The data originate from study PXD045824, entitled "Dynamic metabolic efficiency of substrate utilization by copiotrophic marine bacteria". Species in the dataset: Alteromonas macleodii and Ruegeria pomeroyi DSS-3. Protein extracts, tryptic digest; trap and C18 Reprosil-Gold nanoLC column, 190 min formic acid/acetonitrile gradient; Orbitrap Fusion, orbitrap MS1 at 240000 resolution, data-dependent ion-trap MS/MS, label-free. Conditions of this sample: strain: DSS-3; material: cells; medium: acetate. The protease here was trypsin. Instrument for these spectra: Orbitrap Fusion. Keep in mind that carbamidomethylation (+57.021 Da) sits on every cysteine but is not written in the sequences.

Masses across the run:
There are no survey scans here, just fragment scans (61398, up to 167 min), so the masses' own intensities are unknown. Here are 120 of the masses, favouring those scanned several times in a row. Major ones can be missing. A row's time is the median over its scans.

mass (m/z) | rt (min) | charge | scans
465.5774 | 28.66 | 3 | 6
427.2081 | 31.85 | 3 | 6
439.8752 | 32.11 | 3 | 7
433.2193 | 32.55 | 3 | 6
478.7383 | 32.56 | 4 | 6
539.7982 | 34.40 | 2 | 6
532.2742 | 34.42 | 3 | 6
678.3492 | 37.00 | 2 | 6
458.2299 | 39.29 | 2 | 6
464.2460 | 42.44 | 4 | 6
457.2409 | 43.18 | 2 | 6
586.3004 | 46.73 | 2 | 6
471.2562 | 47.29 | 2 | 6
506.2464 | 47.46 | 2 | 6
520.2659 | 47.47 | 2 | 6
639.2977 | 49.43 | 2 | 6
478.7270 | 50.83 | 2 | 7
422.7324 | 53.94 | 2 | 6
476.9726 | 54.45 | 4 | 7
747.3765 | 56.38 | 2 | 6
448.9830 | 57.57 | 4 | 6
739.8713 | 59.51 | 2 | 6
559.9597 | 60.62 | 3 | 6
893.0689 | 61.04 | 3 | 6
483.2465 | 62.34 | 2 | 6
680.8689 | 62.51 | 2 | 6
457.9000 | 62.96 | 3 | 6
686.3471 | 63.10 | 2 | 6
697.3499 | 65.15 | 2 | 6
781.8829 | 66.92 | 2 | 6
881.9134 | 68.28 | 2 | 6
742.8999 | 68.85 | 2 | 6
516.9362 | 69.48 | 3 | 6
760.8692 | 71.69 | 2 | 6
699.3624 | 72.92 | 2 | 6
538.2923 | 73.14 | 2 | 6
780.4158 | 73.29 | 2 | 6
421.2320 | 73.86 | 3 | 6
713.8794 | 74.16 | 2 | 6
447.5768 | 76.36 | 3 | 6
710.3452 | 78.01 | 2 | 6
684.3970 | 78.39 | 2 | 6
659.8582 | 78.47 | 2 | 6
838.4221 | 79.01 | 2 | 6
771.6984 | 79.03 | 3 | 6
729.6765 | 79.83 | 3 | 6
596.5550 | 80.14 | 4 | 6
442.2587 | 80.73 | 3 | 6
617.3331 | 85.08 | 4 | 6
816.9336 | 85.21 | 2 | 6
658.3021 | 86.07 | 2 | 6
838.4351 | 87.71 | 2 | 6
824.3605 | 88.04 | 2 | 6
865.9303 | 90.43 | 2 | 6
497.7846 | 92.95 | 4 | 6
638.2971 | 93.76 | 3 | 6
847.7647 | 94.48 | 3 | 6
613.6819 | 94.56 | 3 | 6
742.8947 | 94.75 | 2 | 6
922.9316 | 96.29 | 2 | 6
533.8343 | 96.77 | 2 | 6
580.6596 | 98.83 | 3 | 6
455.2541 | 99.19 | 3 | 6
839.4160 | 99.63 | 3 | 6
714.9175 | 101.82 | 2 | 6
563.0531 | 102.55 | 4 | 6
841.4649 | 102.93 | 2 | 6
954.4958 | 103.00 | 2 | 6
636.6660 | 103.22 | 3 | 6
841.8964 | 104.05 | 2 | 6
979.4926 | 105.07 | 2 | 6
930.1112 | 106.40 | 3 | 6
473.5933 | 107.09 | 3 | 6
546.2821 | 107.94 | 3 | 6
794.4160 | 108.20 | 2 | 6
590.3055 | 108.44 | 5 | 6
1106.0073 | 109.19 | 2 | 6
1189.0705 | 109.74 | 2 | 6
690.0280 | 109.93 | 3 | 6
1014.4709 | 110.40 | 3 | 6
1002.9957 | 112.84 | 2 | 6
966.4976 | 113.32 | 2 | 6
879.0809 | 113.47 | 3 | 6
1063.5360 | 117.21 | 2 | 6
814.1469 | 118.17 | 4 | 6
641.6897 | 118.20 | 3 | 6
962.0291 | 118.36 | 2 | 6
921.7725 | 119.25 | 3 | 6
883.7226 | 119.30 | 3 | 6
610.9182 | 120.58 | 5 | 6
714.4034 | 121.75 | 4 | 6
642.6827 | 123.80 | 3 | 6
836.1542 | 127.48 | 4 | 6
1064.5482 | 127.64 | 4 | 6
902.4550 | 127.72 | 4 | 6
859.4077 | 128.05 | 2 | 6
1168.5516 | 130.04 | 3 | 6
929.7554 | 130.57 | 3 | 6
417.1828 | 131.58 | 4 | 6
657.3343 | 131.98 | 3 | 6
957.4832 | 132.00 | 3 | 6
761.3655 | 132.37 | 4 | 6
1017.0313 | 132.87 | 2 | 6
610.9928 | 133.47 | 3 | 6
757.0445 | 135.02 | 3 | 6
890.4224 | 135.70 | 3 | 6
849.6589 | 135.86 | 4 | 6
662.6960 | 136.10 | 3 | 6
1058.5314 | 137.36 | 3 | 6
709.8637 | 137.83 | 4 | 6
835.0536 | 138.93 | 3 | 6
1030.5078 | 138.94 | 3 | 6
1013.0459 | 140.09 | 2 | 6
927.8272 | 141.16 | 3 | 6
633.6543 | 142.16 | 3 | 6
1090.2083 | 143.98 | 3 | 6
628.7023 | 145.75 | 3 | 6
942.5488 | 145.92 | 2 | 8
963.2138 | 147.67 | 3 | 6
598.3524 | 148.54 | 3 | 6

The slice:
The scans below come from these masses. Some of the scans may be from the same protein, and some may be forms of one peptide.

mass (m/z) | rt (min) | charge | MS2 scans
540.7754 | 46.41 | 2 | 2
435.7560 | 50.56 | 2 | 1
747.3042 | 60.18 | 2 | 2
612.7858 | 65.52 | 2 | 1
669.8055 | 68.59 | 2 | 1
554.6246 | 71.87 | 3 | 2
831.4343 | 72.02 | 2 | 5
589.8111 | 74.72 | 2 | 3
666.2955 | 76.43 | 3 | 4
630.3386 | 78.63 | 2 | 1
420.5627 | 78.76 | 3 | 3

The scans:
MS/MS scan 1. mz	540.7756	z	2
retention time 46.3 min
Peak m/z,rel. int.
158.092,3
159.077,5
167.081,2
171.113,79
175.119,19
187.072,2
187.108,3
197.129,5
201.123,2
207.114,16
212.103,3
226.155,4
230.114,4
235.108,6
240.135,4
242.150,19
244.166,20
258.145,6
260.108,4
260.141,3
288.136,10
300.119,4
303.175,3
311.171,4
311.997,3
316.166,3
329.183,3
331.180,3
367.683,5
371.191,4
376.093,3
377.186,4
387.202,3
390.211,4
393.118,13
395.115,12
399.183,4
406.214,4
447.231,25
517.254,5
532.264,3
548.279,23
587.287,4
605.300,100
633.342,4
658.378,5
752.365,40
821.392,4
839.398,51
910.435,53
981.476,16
Fragment annotation: {"y1-NH3": 158.092, "AS internal": 159.077, "b2": 171.113, "y1": 175.119, "SF-CO internal": 207.114, "AAS-H2O internal": 212.103, "AAS internal": 230.114, "SF internal": 235.108, "b3": 242.150, "y3": 303.175, "b4-H2O": 311.171, "b4": 329.183, "y8-H2O++": 367.683, "y4": 390.211, "y5": 447.231, "p-NH3++": 532.264, "y6": 548.279, "y7-H2O": 587.287, "y7": 605.300, "y8": 752.365, "y9-H2O": 821.392, "y9": 839.398, "y10": 910.435, "y11": 981.476}
Hits:
1. VAASFGTGSAGR | 0.99

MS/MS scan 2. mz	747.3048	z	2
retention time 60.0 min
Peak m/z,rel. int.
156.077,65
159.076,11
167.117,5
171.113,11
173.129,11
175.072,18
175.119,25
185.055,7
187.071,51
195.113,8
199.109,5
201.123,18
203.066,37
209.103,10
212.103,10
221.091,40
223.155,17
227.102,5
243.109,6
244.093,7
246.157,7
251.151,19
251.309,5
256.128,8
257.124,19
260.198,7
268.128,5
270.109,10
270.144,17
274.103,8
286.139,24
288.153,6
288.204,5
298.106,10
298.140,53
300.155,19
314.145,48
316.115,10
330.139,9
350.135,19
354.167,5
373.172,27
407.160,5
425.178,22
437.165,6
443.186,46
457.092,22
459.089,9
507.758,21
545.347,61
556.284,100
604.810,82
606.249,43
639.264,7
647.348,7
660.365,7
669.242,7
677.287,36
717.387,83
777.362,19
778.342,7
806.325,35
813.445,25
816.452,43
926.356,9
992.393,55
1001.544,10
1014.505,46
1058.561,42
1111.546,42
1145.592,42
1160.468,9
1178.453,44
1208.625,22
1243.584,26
Fragment annotation: {"y1": 156.077, "a2": 175.072, "b2-H2O": 185.055, "b2": 203.066, "GEG internal": 244.093, "y2": 257.124, "a3": 288.153, "b3-H2O": 298.140, "LGE internal": 300.155, "y3": 314.145, "EGE internal": 316.115, "YEG internal": 350.135, "b4": 373.172, "y4-H2O": 425.178, "y4": 443.186, "y5": 606.249, "y6": 677.287, "y7": 806.325, "y9": 992.393, "y11": 1178.453}
Hits:
1. DSLGEGEEAYEGTH | 0.99

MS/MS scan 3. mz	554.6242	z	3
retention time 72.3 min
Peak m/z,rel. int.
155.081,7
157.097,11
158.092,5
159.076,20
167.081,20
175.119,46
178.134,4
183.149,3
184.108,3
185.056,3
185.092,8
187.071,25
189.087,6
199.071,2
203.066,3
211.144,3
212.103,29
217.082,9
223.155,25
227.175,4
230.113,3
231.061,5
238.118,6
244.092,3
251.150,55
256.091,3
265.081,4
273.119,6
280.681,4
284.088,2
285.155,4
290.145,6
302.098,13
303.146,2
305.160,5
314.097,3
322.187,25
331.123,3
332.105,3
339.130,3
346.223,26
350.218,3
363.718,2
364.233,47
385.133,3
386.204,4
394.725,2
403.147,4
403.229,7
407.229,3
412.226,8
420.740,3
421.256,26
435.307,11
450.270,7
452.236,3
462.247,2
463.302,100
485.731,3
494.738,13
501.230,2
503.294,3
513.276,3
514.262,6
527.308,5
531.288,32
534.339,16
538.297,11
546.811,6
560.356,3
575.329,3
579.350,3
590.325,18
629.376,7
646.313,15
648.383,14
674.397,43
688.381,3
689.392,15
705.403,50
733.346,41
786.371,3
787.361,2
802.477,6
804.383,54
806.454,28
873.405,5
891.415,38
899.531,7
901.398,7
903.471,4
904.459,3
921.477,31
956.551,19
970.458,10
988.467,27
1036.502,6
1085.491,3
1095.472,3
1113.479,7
Fragment annotation: {"PS-CO internal": 157.097, "y1-NH3": 158.092, "SA internal": 159.076, "PS-H2O internal": 167.081, "y1": 175.119, "PN-CO internal": 184.108, "SD-H2O internal": 185.056, "PS internal": 185.092, "SD internal": 203.066, "PN internal": 212.103, "a2": 223.155, "LI internal": 227.175, "DQ internal": 244.092, "b2": 251.150, "y2-NH3": 273.119, "b5++": 280.681, "y2": 290.145, "SDQ internal": 331.123, "b3-H2O": 346.223, "b3": 364.233, "y3-NH3": 386.204, "y3": 403.229, "b8-H2O++": 420.740, "a4": 435.307, "b4": 463.302, "y9-H2O++": 485.731, "y9++": 494.738, "y4-H2O": 513.276, "y4-NH3": 514.262, "y4": 531.288, "b5": 560.356, "y5": 646.313, "b6": 674.397, "y6": 733.346, "y7-H2O": 786.371, "y7-NH3": 787.361, "y7": 804.383, "y8-H2O": 873.405, "y8": 891.415, "y9-H2O": 970.458, "y9": 988.467, "y10-NH3": 1085.491}
Hits:
1. HLIVPNPSASDQLDR | 0.99
Further peaks fit a co-eluting peptide: ADDTGNLVFR, 2+, precursor 554.27. Ions: b2 187.071, b3 302.098, y2 322.187, b4 403.147, y3 421.256, y4 534.339, y5 648.383, y6 705.403, y7 806.454, y8 921.477, y9 1036.502

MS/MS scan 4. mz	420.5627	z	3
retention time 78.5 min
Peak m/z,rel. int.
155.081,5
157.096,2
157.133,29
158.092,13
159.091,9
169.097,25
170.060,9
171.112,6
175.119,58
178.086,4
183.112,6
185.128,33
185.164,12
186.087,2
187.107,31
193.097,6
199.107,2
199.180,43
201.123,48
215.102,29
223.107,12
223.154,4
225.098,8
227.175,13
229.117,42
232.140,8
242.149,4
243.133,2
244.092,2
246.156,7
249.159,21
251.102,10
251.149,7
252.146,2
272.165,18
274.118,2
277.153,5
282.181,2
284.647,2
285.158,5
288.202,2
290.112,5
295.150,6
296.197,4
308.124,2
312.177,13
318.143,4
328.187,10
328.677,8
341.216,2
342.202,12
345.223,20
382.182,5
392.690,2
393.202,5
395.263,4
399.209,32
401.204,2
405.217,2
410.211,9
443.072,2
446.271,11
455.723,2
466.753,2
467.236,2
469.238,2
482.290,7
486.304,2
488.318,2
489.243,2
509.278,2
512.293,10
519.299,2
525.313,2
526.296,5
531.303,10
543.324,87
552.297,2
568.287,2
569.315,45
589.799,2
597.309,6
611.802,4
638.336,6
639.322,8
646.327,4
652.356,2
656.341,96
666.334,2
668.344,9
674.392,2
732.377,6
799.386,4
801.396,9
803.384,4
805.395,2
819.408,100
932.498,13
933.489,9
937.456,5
Fragment annotation: {"y1-NH3": 158.092, "GL internal": 171.112, "y1": 175.119, "LS-H2O internal": 183.112, "a2": 187.107, "LI-CO internal": 199.180, "LS internal": 201.123, "b2": 215.102, "YS-CO internal": 223.107, "SH internal": 225.098, "LI internal": 227.175, "DL internal": 229.117, "IY-CO internal": 249.159, "YS internal": 251.102, "IY internal": 277.153, "y5++": 285.158, "YSG-H2O internal": 290.112, "y2-NH3": 295.150, "YSG internal": 308.124, "y2": 312.177, "b3": 328.187, "y6++": 328.677, "DLI internal": 342.202, "y3-NH3": 382.182, "y3": 399.209, "y7-H2O++": 401.204, "y7++": 410.211, "y8++": 466.753, "y4": 512.293, "y5": 569.315, "y6-H2O": 638.336, "y6-NH3": 639.322, "y6": 656.341, "y7-H2O": 801.396, "y7": 819.408, "y8": 932.498}
Hits:
1. VDLIYSGLSHR | 0.99

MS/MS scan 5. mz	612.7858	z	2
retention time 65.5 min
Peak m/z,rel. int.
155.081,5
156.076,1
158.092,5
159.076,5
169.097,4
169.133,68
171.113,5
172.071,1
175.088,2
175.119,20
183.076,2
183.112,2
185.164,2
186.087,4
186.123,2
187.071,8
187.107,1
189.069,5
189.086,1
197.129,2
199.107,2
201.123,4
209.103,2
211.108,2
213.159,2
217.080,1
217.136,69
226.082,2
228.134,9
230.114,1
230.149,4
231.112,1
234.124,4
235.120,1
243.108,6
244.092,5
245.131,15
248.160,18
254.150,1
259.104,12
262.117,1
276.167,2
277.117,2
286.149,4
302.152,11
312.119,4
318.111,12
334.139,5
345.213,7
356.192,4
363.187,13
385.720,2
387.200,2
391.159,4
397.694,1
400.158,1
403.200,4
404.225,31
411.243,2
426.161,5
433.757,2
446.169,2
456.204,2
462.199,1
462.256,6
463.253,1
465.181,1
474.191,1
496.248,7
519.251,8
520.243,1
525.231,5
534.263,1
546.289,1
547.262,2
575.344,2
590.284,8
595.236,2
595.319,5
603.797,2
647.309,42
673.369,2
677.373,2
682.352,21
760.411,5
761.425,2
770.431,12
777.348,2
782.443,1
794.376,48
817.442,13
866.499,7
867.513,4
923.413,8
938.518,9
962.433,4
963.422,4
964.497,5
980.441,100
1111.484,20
Fragment annotation: {"y1-NH3": 158.092, "GE-CO internal": 159.076, "y1": 175.119, "GE internal": 187.071, "MG internal": 189.069, "DT-CO internal": 189.086, "DT internal": 217.080, "a2": 217.136, "TQ internal": 230.114, "GAD internal": 244.092, "b2": 245.131, "EF internal": 277.117, "y2-NH3": 286.149, "b3": 302.152, "MGE internal": 318.111, "GEF internal": 334.139, "y3-NH3": 387.200, "GEFG internal": 391.159, "y7++": 397.694, "y3": 404.225, "MGEF internal": 465.181, "y4": 519.251, "y5": 590.284, "y6": 647.309, "y7-NH3": 777.348, "y7": 794.376, "y8": 923.413, "y9-H2O": 962.433, "y9-NH3": 963.422, "y9": 980.441, "y10": 1111.484}
Hits:
1. IMGEFGADTQR | 0.99
Further peaks fit a co-eluting peptide: SGNFGGQLVDTK, 2+, precursor 611.80. Ions: y2 248.160, b3 259.104, y3 363.187, y4 462.256, y8 817.442

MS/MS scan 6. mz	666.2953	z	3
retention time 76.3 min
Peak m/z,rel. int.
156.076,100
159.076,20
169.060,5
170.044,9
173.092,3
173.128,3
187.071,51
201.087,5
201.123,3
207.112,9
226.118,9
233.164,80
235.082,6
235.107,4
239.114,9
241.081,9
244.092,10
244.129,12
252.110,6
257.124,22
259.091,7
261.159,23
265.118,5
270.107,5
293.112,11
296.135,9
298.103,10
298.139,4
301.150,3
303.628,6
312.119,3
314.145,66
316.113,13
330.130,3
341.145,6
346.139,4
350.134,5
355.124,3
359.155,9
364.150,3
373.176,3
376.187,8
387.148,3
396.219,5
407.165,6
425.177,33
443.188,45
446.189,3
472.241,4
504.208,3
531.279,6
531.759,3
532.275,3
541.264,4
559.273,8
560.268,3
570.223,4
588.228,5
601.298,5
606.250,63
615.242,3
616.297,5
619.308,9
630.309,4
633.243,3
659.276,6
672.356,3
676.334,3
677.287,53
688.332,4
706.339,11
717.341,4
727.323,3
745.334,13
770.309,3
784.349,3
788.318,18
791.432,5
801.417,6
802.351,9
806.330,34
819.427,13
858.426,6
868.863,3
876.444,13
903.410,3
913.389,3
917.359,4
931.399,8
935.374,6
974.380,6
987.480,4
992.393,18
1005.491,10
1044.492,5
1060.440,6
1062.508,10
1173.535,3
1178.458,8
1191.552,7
Relative to scan 2, the neutral mass is about 503.27 Da heavier. Recurring here: that scan's y2, y3, y4, y5, y6, y7, y9 and y11. Moved by the same mass: that scan's b2 to 706.339 (b6 here), b4 to 876.444 (b8 here).
Fragment annotation: {"y1": 156.076, "GT internal": 159.076, "GE-H2O internal": 169.060, "EA-CO internal": 173.092, "SL-CO internal": 173.128, "GE internal": 187.071, "EA internal": 201.087, "SL internal": 201.123, "AY-CO internal": 207.112, "a2": 233.164, "AY internal": 235.107, "y2-H2O": 239.114, "EE-H2O internal": 241.081, "GEG internal": 244.092, "b4-NH3++": 244.129, "y2": 257.124, "EE internal": 259.091, "b2": 261.159, "YE-CO internal": 265.118, "YE internal": 293.112, "y3-H2O": 296.135, "EGE-H2O internal": 298.103, "b5-H2O++": 301.150, "y5++": 303.628, "EEA-H2O internal": 312.119, "y3": 314.145, "EGE internal": 316.113, "EEA internal": 330.130, "EAY-H2O internal": 346.139, "YEG internal": 350.134, "DKD internal": 359.155, "EAY internal": 364.150, "b3": 376.187, "GEEA internal": 387.148, "y4-H2O": 425.177, "y4": 443.188, "DKDS internal": 446.189, "LDKD internal": 472.241, "b10++": 531.759, "b5-H2O": 601.298, "y5": 606.250, "b5": 619.308, "y6-H2O": 659.276, "y6": 677.287, "b6-H2O": 688.332, "b6": 706.339, "y7-H2O": 788.318, "a7": 791.432, "b7-H2O": 801.417, "y15-H2O++": 802.351, "y7": 806.330, "b7": 819.427, "b8-H2O": 858.426, "y16++": 868.863, "b8": 876.444, "y8-H2O": 917.359, "y8": 935.374, "y9-H2O": 974.380, "b9-H2O": 987.480, "y9": 992.393, "b9": 1005.491, "b10-H2O": 1044.492, "b10": 1062.508, "b11-H2O": 1173.535, "y11": 1178.458, "b11": 1191.552}
Hits:
1. FLDKDSLGEGEEAYEGTH | 0.99

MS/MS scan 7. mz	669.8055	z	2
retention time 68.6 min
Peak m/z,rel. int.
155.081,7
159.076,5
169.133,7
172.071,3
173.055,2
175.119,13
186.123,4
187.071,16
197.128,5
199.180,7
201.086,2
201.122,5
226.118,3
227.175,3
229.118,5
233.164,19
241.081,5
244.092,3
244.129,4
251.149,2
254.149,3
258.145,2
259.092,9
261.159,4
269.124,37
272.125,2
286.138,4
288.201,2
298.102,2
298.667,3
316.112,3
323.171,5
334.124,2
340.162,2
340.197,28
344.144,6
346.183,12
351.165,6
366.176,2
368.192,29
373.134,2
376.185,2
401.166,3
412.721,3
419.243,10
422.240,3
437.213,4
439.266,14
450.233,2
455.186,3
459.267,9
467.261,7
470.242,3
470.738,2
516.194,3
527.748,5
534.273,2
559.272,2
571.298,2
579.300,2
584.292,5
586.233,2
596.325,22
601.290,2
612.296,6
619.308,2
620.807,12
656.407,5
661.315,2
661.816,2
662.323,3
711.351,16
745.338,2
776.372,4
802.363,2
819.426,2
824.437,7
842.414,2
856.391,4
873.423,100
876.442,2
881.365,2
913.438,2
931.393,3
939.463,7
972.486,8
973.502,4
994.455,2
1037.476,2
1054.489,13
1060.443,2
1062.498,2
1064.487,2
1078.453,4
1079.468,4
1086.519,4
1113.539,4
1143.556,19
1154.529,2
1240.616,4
Relative to scan 6, the neutral mass is about 658.27 Da lighter. Recurring here: that scan's b2, b3, b5, b7, b8 and b10. Shifted by that mass: that scan's y9 to 334.124 (y3 here).
Fragment annotation: {"a2": 233.164, "y2-H2O": 259.092, "b2": 261.159, "y3-H2O": 316.112, "y3": 334.124, "b3": 376.185, "b5-H2O": 601.290, "b5": 619.308, "b7": 819.426, "b8": 876.442, "y10-H2O": 1060.443, "b10": 1062.498, "y10": 1078.453}
Hits:
1. FLDKDSLGEGEE | 0.85

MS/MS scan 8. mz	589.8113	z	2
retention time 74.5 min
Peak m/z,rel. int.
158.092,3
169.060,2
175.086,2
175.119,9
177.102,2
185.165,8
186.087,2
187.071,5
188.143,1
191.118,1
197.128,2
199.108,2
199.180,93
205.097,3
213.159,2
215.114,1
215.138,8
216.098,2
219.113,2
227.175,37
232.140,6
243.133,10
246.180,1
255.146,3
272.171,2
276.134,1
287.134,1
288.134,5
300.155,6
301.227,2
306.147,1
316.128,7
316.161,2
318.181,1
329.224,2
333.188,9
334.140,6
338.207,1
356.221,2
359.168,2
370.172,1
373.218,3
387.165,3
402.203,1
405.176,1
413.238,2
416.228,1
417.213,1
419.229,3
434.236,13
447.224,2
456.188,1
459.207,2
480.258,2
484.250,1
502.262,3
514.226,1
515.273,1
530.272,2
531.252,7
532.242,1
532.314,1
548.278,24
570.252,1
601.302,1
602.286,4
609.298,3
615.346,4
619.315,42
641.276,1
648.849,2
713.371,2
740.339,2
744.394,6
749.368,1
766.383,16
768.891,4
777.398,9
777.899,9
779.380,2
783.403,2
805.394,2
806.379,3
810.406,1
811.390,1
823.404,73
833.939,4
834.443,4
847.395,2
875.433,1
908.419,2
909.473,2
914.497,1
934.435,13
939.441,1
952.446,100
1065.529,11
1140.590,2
Fragment annotation: {"y1-NH3": 158.092, "EG-H2O internal": 169.060, "y1": 175.119, "GF-CO internal": 177.102, "AN internal": 186.087, "EG internal": 187.071, "FA-CO internal": 191.118, "a2": 199.180, "GF internal": 205.097, "y2-NH3": 215.114, "LE-CO internal": 215.138, "NT internal": 216.098, "FA internal": 219.113, "b2": 227.175, "y2": 232.140, "LE internal": 243.133, "GFA internal": 276.134, "ANT internal": 287.134, "LEG internal": 300.155, "EGF-H2O internal": 316.128, "y3-NH3": 316.161, "y3": 333.188, "EGF internal": 334.140, "b3-H2O": 338.207, "b3": 356.221, "EGFA internal": 405.176, "b4": 413.238, "y4-H2O": 416.228, "y4-NH3": 417.213, "y4": 434.236, "LEGF internal": 447.224, "y5-H2O": 530.272, "y5-NH3": 531.252, "y5": 548.278, "y6-H2O": 601.302, "y6-NH3": 602.286, "y6": 619.315, "y7": 766.383, "y8-H2O": 805.394, "y8-NH3": 806.379, "y8": 823.404, "y9-H2O": 934.435, "y9": 952.446, "y10": 1065.529}
Hits:
1. LLEGFANTTGR | 0.99

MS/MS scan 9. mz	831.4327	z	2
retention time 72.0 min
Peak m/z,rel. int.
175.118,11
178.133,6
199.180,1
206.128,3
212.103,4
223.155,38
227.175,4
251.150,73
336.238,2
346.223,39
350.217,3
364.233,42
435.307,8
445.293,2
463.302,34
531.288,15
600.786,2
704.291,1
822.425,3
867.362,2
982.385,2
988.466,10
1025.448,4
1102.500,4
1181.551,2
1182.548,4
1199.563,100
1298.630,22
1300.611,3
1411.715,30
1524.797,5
Same neutral mass as scan 3, at another charge and at about the same time. Shared peaks include scan 3's b2, b3, b4, y1, y4 and y9.
Fragment annotation: {"y1": 175.118, "LI-CO internal": 199.180, "PN internal": 212.103, "a2": 223.155, "LI internal": 227.175, "b2": 251.150, "a3": 336.238, "b3-H2O": 346.223, "b3": 364.233, "a4": 435.307, "b4-H2O": 445.293, "b4": 463.302, "y4": 531.288, "p-H2O++": 822.425, "y9": 988.466, "y10": 1102.500, "y11-H2O": 1181.551, "y11": 1199.563, "y12": 1298.630, "y13": 1411.715, "y14": 1524.797}
Hits:
1. HLIVPNPSASDQLDR | 0.99

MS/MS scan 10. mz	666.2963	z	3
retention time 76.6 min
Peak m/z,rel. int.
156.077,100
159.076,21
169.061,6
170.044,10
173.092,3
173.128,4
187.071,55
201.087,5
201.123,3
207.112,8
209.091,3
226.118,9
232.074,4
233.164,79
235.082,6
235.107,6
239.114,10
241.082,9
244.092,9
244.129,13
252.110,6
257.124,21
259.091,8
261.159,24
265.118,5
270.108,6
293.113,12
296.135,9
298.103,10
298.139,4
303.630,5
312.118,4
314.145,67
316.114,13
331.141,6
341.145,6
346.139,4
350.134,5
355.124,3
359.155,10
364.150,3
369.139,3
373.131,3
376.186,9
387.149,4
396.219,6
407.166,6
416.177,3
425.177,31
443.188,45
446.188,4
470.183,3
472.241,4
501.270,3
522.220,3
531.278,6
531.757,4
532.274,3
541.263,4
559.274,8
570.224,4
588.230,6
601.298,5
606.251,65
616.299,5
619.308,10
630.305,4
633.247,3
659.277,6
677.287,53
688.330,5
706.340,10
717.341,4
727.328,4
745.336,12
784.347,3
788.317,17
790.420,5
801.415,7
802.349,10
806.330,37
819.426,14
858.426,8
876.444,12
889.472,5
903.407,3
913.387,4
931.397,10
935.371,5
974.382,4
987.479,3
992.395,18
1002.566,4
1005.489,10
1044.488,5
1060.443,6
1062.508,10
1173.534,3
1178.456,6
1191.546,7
The same precursor as scan 6 and at about the same time. The peaks in common include that scan's y4, y5, y5++, y6, y7, y8, y9 and y11.
Fragment annotation: {"y1": 156.077, "GT internal": 159.076, "GE-H2O internal": 169.061, "EA-CO internal": 173.092, "SL-CO internal": 173.128, "GE internal": 187.071, "EA internal": 201.087, "SL internal": 201.123, "AY-CO internal": 207.112, "a2": 233.164, "AY internal": 235.107, "y2-H2O": 239.114, "EE-H2O internal": 241.082, "GEG internal": 244.092, "b4-NH3++": 244.129, "y2": 257.124, "EE internal": 259.091, "b2": 261.159, "YE-CO internal": 265.118, "YE internal": 293.113, "y3-H2O": 296.135, "EGE-H2O internal": 298.103, "y5++": 303.630, "y3": 314.145, "EGE internal": 316.114, "EAY-H2O internal": 346.139, "YEG internal": 350.134, "DKD internal": 359.155, "EAY internal": 364.150, "b3": 376.186, "GEEA internal": 387.149, "y4-H2O": 425.177, "y4": 443.188, "DKDS internal": 446.188, "LDKD internal": 472.241, "b10++": 531.757, "b5-H2O": 601.298, "y5": 606.251, "b5": 619.308, "y6-H2O": 659.277, "y6": 677.287, "b6-H2O": 688.330, "b6": 706.340, "y7-H2O": 788.317, "b7-H2O": 801.415, "y15-H2O++": 802.349, "y7": 806.330, "b7": 819.426, "b8-H2O": 858.426, "b8": 876.444, "y8": 935.371, "y9-H2O": 974.382, "b9-H2O": 987.479, "y9": 992.395, "b9": 1005.489, "b10-H2O": 1044.488, "b10": 1062.508, "b11-H2O": 1173.534, "y11": 1178.456, "b11": 1191.546}
Hits:
1. FLDKDSLGEGEEAYEGTH | 0.99

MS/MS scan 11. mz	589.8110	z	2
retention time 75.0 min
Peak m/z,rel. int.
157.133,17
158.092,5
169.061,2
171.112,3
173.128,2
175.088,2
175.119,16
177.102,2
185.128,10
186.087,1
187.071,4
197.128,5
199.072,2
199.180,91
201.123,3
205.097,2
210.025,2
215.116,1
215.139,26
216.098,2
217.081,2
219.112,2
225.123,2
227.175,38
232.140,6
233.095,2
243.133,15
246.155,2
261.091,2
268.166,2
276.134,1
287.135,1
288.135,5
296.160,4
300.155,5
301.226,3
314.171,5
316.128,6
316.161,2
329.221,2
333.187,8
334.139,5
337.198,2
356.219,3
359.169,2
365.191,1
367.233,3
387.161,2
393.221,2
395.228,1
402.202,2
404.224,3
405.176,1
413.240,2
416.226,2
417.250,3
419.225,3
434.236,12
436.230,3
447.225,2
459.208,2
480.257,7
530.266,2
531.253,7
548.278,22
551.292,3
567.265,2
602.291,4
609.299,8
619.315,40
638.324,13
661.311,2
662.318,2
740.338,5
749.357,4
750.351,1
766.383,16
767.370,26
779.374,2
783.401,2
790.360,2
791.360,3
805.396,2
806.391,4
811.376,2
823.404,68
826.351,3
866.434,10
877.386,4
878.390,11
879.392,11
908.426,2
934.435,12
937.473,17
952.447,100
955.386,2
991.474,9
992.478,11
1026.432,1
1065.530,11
The same precursor as scan 8. Recurring here: that scan's y3, y4, y5, y6, y7, y8, y9 and y10.
Fragment annotation: {"y1-NH3": 158.092, "EG-H2O internal": 169.061, "y1": 175.119, "GF-CO internal": 177.102, "AN internal": 186.087, "EG internal": 187.071, "a2": 199.180, "GF internal": 205.097, "y2-NH3": 215.116, "LE-CO internal": 215.139, "NT internal": 216.098, "FA internal": 219.112, "LE-H2O internal": 225.123, "b2": 227.175, "y2": 232.140, "LE internal": 243.133, "GFA internal": 276.134, "ANT internal": 287.135, "LEG internal": 300.155, "EGF-H2O internal": 316.128, "y3-NH3": 316.161, "y3": 333.187, "EGF internal": 334.139, "b3": 356.219, "b4-H2O": 395.228, "EGFA internal": 405.176, "b4": 413.240, "y4-H2O": 416.226, "y4": 434.236, "LEGF internal": 447.225, "y5-H2O": 530.266, "y5-NH3": 531.253, "y5": 548.278, "y6-NH3": 602.291, "y6": 619.315, "y7-NH3": 749.357, "y7": 766.383, "y8-H2O": 805.396, "y8": 823.404, "y9-H2O": 934.435, "y9": 952.447, "y10": 1065.530}
Hits:
1. LLEGFANTTGR | 0.99

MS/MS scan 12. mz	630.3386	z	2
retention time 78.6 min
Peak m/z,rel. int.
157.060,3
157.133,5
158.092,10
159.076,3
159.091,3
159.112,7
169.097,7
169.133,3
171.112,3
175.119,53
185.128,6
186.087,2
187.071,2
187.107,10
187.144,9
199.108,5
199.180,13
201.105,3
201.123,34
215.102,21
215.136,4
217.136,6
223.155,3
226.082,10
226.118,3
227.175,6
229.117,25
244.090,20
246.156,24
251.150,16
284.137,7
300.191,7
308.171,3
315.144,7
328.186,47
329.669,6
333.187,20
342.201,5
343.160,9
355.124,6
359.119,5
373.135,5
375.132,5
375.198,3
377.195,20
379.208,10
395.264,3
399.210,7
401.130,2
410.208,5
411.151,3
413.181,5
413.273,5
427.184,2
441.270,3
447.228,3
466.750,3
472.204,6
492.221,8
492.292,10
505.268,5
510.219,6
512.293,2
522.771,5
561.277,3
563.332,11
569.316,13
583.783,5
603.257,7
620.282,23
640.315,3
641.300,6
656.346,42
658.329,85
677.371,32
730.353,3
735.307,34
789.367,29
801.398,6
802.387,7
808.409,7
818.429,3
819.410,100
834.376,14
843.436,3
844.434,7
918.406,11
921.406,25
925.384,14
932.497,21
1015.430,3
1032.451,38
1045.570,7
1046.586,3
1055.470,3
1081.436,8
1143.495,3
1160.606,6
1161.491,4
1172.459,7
The same neutral mass as scan 4, in a different charge state and at about the same time. The peaks in common include scan 4's y3, y4, y5, y6, y7, y7++, y8 and y8++.
Fragment annotation: {"y1-NH3": 158.092, "y1": 175.119, "a2": 187.107, "b2": 215.102, "a3": 300.191, "b3": 328.186, "DLI internal": 342.201, "y3": 399.210, "y7++": 410.208, "a4": 413.273, "b4": 441.270, "y8++": 466.750, "DLIY internal": 505.268, "y4": 512.293, "y5": 569.316, "y6": 656.346, "y7-H2O": 801.398, "y7-NH3": 802.387, "y7": 819.410, "y8": 932.497, "y9": 1045.570, "y10": 1160.606}
Hits:
1. VDLIYSGLSHR | 0.99
Further peaks fit a co-eluting peptide: LHGALANMCSVDQDMAR, 3+, precursor 630.29. Ions: y2 246.156, b2 251.150, b3 308.171, y3 377.195, b4 379.208, y4 492.221, b5 492.292, b6 563.332, y5 620.282, b7 677.371, y6 735.307, b8 808.409, y7 834.376, y8 921.406, b10 1055.470, y9 1081.436

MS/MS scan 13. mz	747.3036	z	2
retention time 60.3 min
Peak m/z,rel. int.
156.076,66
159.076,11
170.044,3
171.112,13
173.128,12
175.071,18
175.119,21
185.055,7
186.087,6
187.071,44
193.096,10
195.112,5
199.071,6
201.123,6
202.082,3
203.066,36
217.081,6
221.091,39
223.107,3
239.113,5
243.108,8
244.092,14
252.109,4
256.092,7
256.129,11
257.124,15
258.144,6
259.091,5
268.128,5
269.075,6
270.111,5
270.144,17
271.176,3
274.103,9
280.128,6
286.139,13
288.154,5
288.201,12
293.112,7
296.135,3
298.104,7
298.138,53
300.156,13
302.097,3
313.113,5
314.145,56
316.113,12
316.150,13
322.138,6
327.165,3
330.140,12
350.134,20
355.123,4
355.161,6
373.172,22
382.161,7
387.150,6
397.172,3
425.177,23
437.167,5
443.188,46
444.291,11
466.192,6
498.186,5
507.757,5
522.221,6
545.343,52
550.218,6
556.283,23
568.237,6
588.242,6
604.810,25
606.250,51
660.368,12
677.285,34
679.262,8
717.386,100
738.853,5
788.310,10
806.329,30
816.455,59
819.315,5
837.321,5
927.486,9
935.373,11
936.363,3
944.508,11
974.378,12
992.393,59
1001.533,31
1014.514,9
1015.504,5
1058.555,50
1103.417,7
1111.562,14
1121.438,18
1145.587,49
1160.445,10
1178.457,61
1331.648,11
The same precursor as scan 2 and at about the same time. Recurring here: scan 2's y2, y3, y4, y5, y6, y7, y9 and y11.
Fragment annotation: {"y1": 156.076, "GT internal": 159.076, "LG internal": 171.112, "SL-CO internal": 173.128, "a2": 175.071, "b2-H2O": 185.055, "GE internal": 187.071, "SL internal": 201.123, "b2": 203.066, "y2-H2O": 239.113, "GEG internal": 244.092, "y2": 257.124, "SLG internal": 258.144, "EE internal": 259.091, "a3": 288.154, "YE internal": 293.112, "y3-H2O": 296.135, "EGE-H2O internal": 298.104, "b3-H2O": 298.138, "LGE internal": 300.156, "y3": 314.145, "EGE internal": 316.113, "b3": 316.150, "YEG internal": 350.134, "b4-H2O": 355.161, "b4": 373.172, "GEEA internal": 387.150, "y4-H2O": 425.177, "y4": 443.188, "y5-H2O": 588.242, "y5": 606.250, "y6": 677.285, "y7": 806.329, "y8": 935.373, "y9-H2O": 974.378, "y9": 992.393, "y10-H2O": 1103.417, "y10": 1121.438, "y11-H2O": 1160.445, "y11": 1178.457}
Hits:
1. DSLGEGEEAYEGTH | 0.99

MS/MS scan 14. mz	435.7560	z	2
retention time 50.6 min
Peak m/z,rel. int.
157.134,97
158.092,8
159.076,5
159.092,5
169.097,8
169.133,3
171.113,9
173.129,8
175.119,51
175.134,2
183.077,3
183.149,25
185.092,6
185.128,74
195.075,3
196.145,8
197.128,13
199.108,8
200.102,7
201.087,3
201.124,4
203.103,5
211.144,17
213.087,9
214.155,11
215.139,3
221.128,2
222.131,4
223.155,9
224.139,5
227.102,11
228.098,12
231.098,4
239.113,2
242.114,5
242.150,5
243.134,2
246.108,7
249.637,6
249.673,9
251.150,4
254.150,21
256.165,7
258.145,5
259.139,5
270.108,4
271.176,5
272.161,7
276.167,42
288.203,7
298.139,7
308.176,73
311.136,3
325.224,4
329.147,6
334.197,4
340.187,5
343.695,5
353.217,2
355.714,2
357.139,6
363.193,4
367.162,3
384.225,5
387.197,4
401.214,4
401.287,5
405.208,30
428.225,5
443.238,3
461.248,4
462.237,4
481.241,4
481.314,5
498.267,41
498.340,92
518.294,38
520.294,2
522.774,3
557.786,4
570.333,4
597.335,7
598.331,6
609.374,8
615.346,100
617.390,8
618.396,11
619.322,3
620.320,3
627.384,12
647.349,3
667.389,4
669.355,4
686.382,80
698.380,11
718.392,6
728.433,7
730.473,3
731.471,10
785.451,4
Fragment annotation: {"a2": 157.134, "y1-NH3": 158.092, "AP internal": 169.097, "y1": 175.119, "PI-CO internal": 183.149, "b2": 185.128, "ET-CO internal": 203.103, "PI internal": 211.144, "ET-H2O internal": 213.087, "IE-CO internal": 215.139, "ET internal": 231.098, "IE internal": 243.134, "b3": 256.165, "y2-NH3": 259.139, "y2": 276.167, "y5++": 308.176, "a4": 325.224, "PIE internal": 340.187, "y6++": 343.695, "b4": 353.217, "y3-H2O": 387.197, "y3": 405.208, "y4": 518.294, "y5-H2O": 597.335, "y5": 615.346, "y6-NH3": 669.355, "y6": 686.382}
Hits:
1. AIAPIETR | 0.99
Further peaks fit a co-eluting peptide: SGTEPLIR, 2+, precursor 436.75. Ions: b3 246.108, y2 288.203, y3 401.287, y4 498.340, y5 627.384, y6 728.433, y7 785.451

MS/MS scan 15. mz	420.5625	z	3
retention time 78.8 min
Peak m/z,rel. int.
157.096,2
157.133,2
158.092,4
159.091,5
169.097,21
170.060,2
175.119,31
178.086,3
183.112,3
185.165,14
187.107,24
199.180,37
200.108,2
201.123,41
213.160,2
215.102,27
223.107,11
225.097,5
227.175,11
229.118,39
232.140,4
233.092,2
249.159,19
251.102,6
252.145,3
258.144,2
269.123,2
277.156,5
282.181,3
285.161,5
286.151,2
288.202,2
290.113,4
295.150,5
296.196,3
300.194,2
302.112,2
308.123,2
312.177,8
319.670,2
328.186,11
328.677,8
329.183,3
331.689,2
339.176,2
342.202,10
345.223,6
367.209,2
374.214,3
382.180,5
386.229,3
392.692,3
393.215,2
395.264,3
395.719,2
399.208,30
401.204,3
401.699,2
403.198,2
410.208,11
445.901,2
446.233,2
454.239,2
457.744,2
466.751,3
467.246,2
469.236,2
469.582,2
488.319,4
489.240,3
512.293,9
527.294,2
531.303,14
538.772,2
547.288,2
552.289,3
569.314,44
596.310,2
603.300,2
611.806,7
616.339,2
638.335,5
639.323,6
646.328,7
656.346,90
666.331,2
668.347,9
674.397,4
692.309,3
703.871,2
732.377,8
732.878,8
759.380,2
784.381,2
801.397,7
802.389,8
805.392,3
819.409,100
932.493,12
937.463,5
Same precursor as scan 4 and at about the same time. The peaks in common include scan 4's y5, y5++, y6, y6++, y7, y7++, y8 and y8++.
Fragment annotation: {"y1-NH3": 158.092, "y1": 175.119, "LS-H2O internal": 183.112, "a2": 187.107, "LI-CO internal": 199.180, "y3++": 200.108, "LS internal": 201.123, "b2": 215.102, "YS-CO internal": 223.107, "SH internal": 225.097, "LI internal": 227.175, "DL internal": 229.118, "YS-H2O internal": 233.092, "IY-CO internal": 249.159, "YS internal": 251.102, "SGL internal": 258.144, "IY internal": 277.156, "y5++": 285.161, "YSG-H2O internal": 290.113, "y2-NH3": 295.150, "a3": 300.194, "YSG internal": 308.123, "y2": 312.177, "y6-H2O++": 319.670, "b3": 328.186, "y6++": 328.677, "DLI internal": 342.202, "y3-NH3": 382.180, "y3": 399.208, "y7-H2O++": 401.204, "y7-NH3++": 401.699, "y7++": 410.208, "y8-H2O++": 457.744, "y8++": 466.751, "y4": 512.293, "y5-NH3": 552.289, "y5": 569.314, "y6-H2O": 638.335, "y6-NH3": 639.323, "y6": 656.346, "y7-H2O": 801.397, "y7-NH3": 802.389, "y7": 819.409, "y8": 932.493}
Hits:
1. VDLIYSGLSHR | 0.99

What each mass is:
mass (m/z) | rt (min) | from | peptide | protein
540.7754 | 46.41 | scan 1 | VAASFGTGSAGR | Phenylacetic acid degradation protein, putative (Q5LVF0)
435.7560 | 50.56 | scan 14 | AIAPIETR | Phenylacetic acid degradation protein, putative (Q5LVF0)
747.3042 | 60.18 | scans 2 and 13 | DSLGEGEEAYEGTH | TRAP transporter small permease protein (Q5LQC0)
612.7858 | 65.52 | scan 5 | IMGEFGADTQR | Phenylacetic acid degradation protein, putative (Q5LVF0)
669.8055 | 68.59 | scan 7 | FLDKDSLGEGEE | TRAP transporter small permease protein (Q5LQC0)
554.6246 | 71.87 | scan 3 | HLIVPNPSASDQLDR | TRAP transporter small permease protein (Q5LQC0)
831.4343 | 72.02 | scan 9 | HLIVPNPSASDQLDR | TRAP transporter small permease protein (Q5LQC0)
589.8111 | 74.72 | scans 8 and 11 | LLEGFANTTGR | TRAP transporter small permease protein (Q5LQC0)
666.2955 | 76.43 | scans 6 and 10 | FLDKDSLGEGEEAYEGTH | TRAP transporter small permease protein (Q5LQC0)
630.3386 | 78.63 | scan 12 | VDLIYSGLSHR | TRAP transporter small permease protein (Q5LQC0)
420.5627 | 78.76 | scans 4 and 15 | VDLIYSGLSHR | TRAP transporter small permease protein (Q5LQC0)

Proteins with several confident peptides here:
- Scans 1, 5 and 14: 3 peptides of Phenylacetic acid degradation protein, putative (SPO0752, Q5LVF0). These scans cover residues 82-92, 165-172 and 204-215 of its 252 residues.
- Scans 2, 3, 4, 6, 7, 8, 9, 10, 11, 12, 13 and 15: 6 peptides of TRAP transporter small permease protein (SPO2572, Q5LQC0). These scans cover residues 13-23, 94-104, 136-150 and 214-231 of its 231 residues.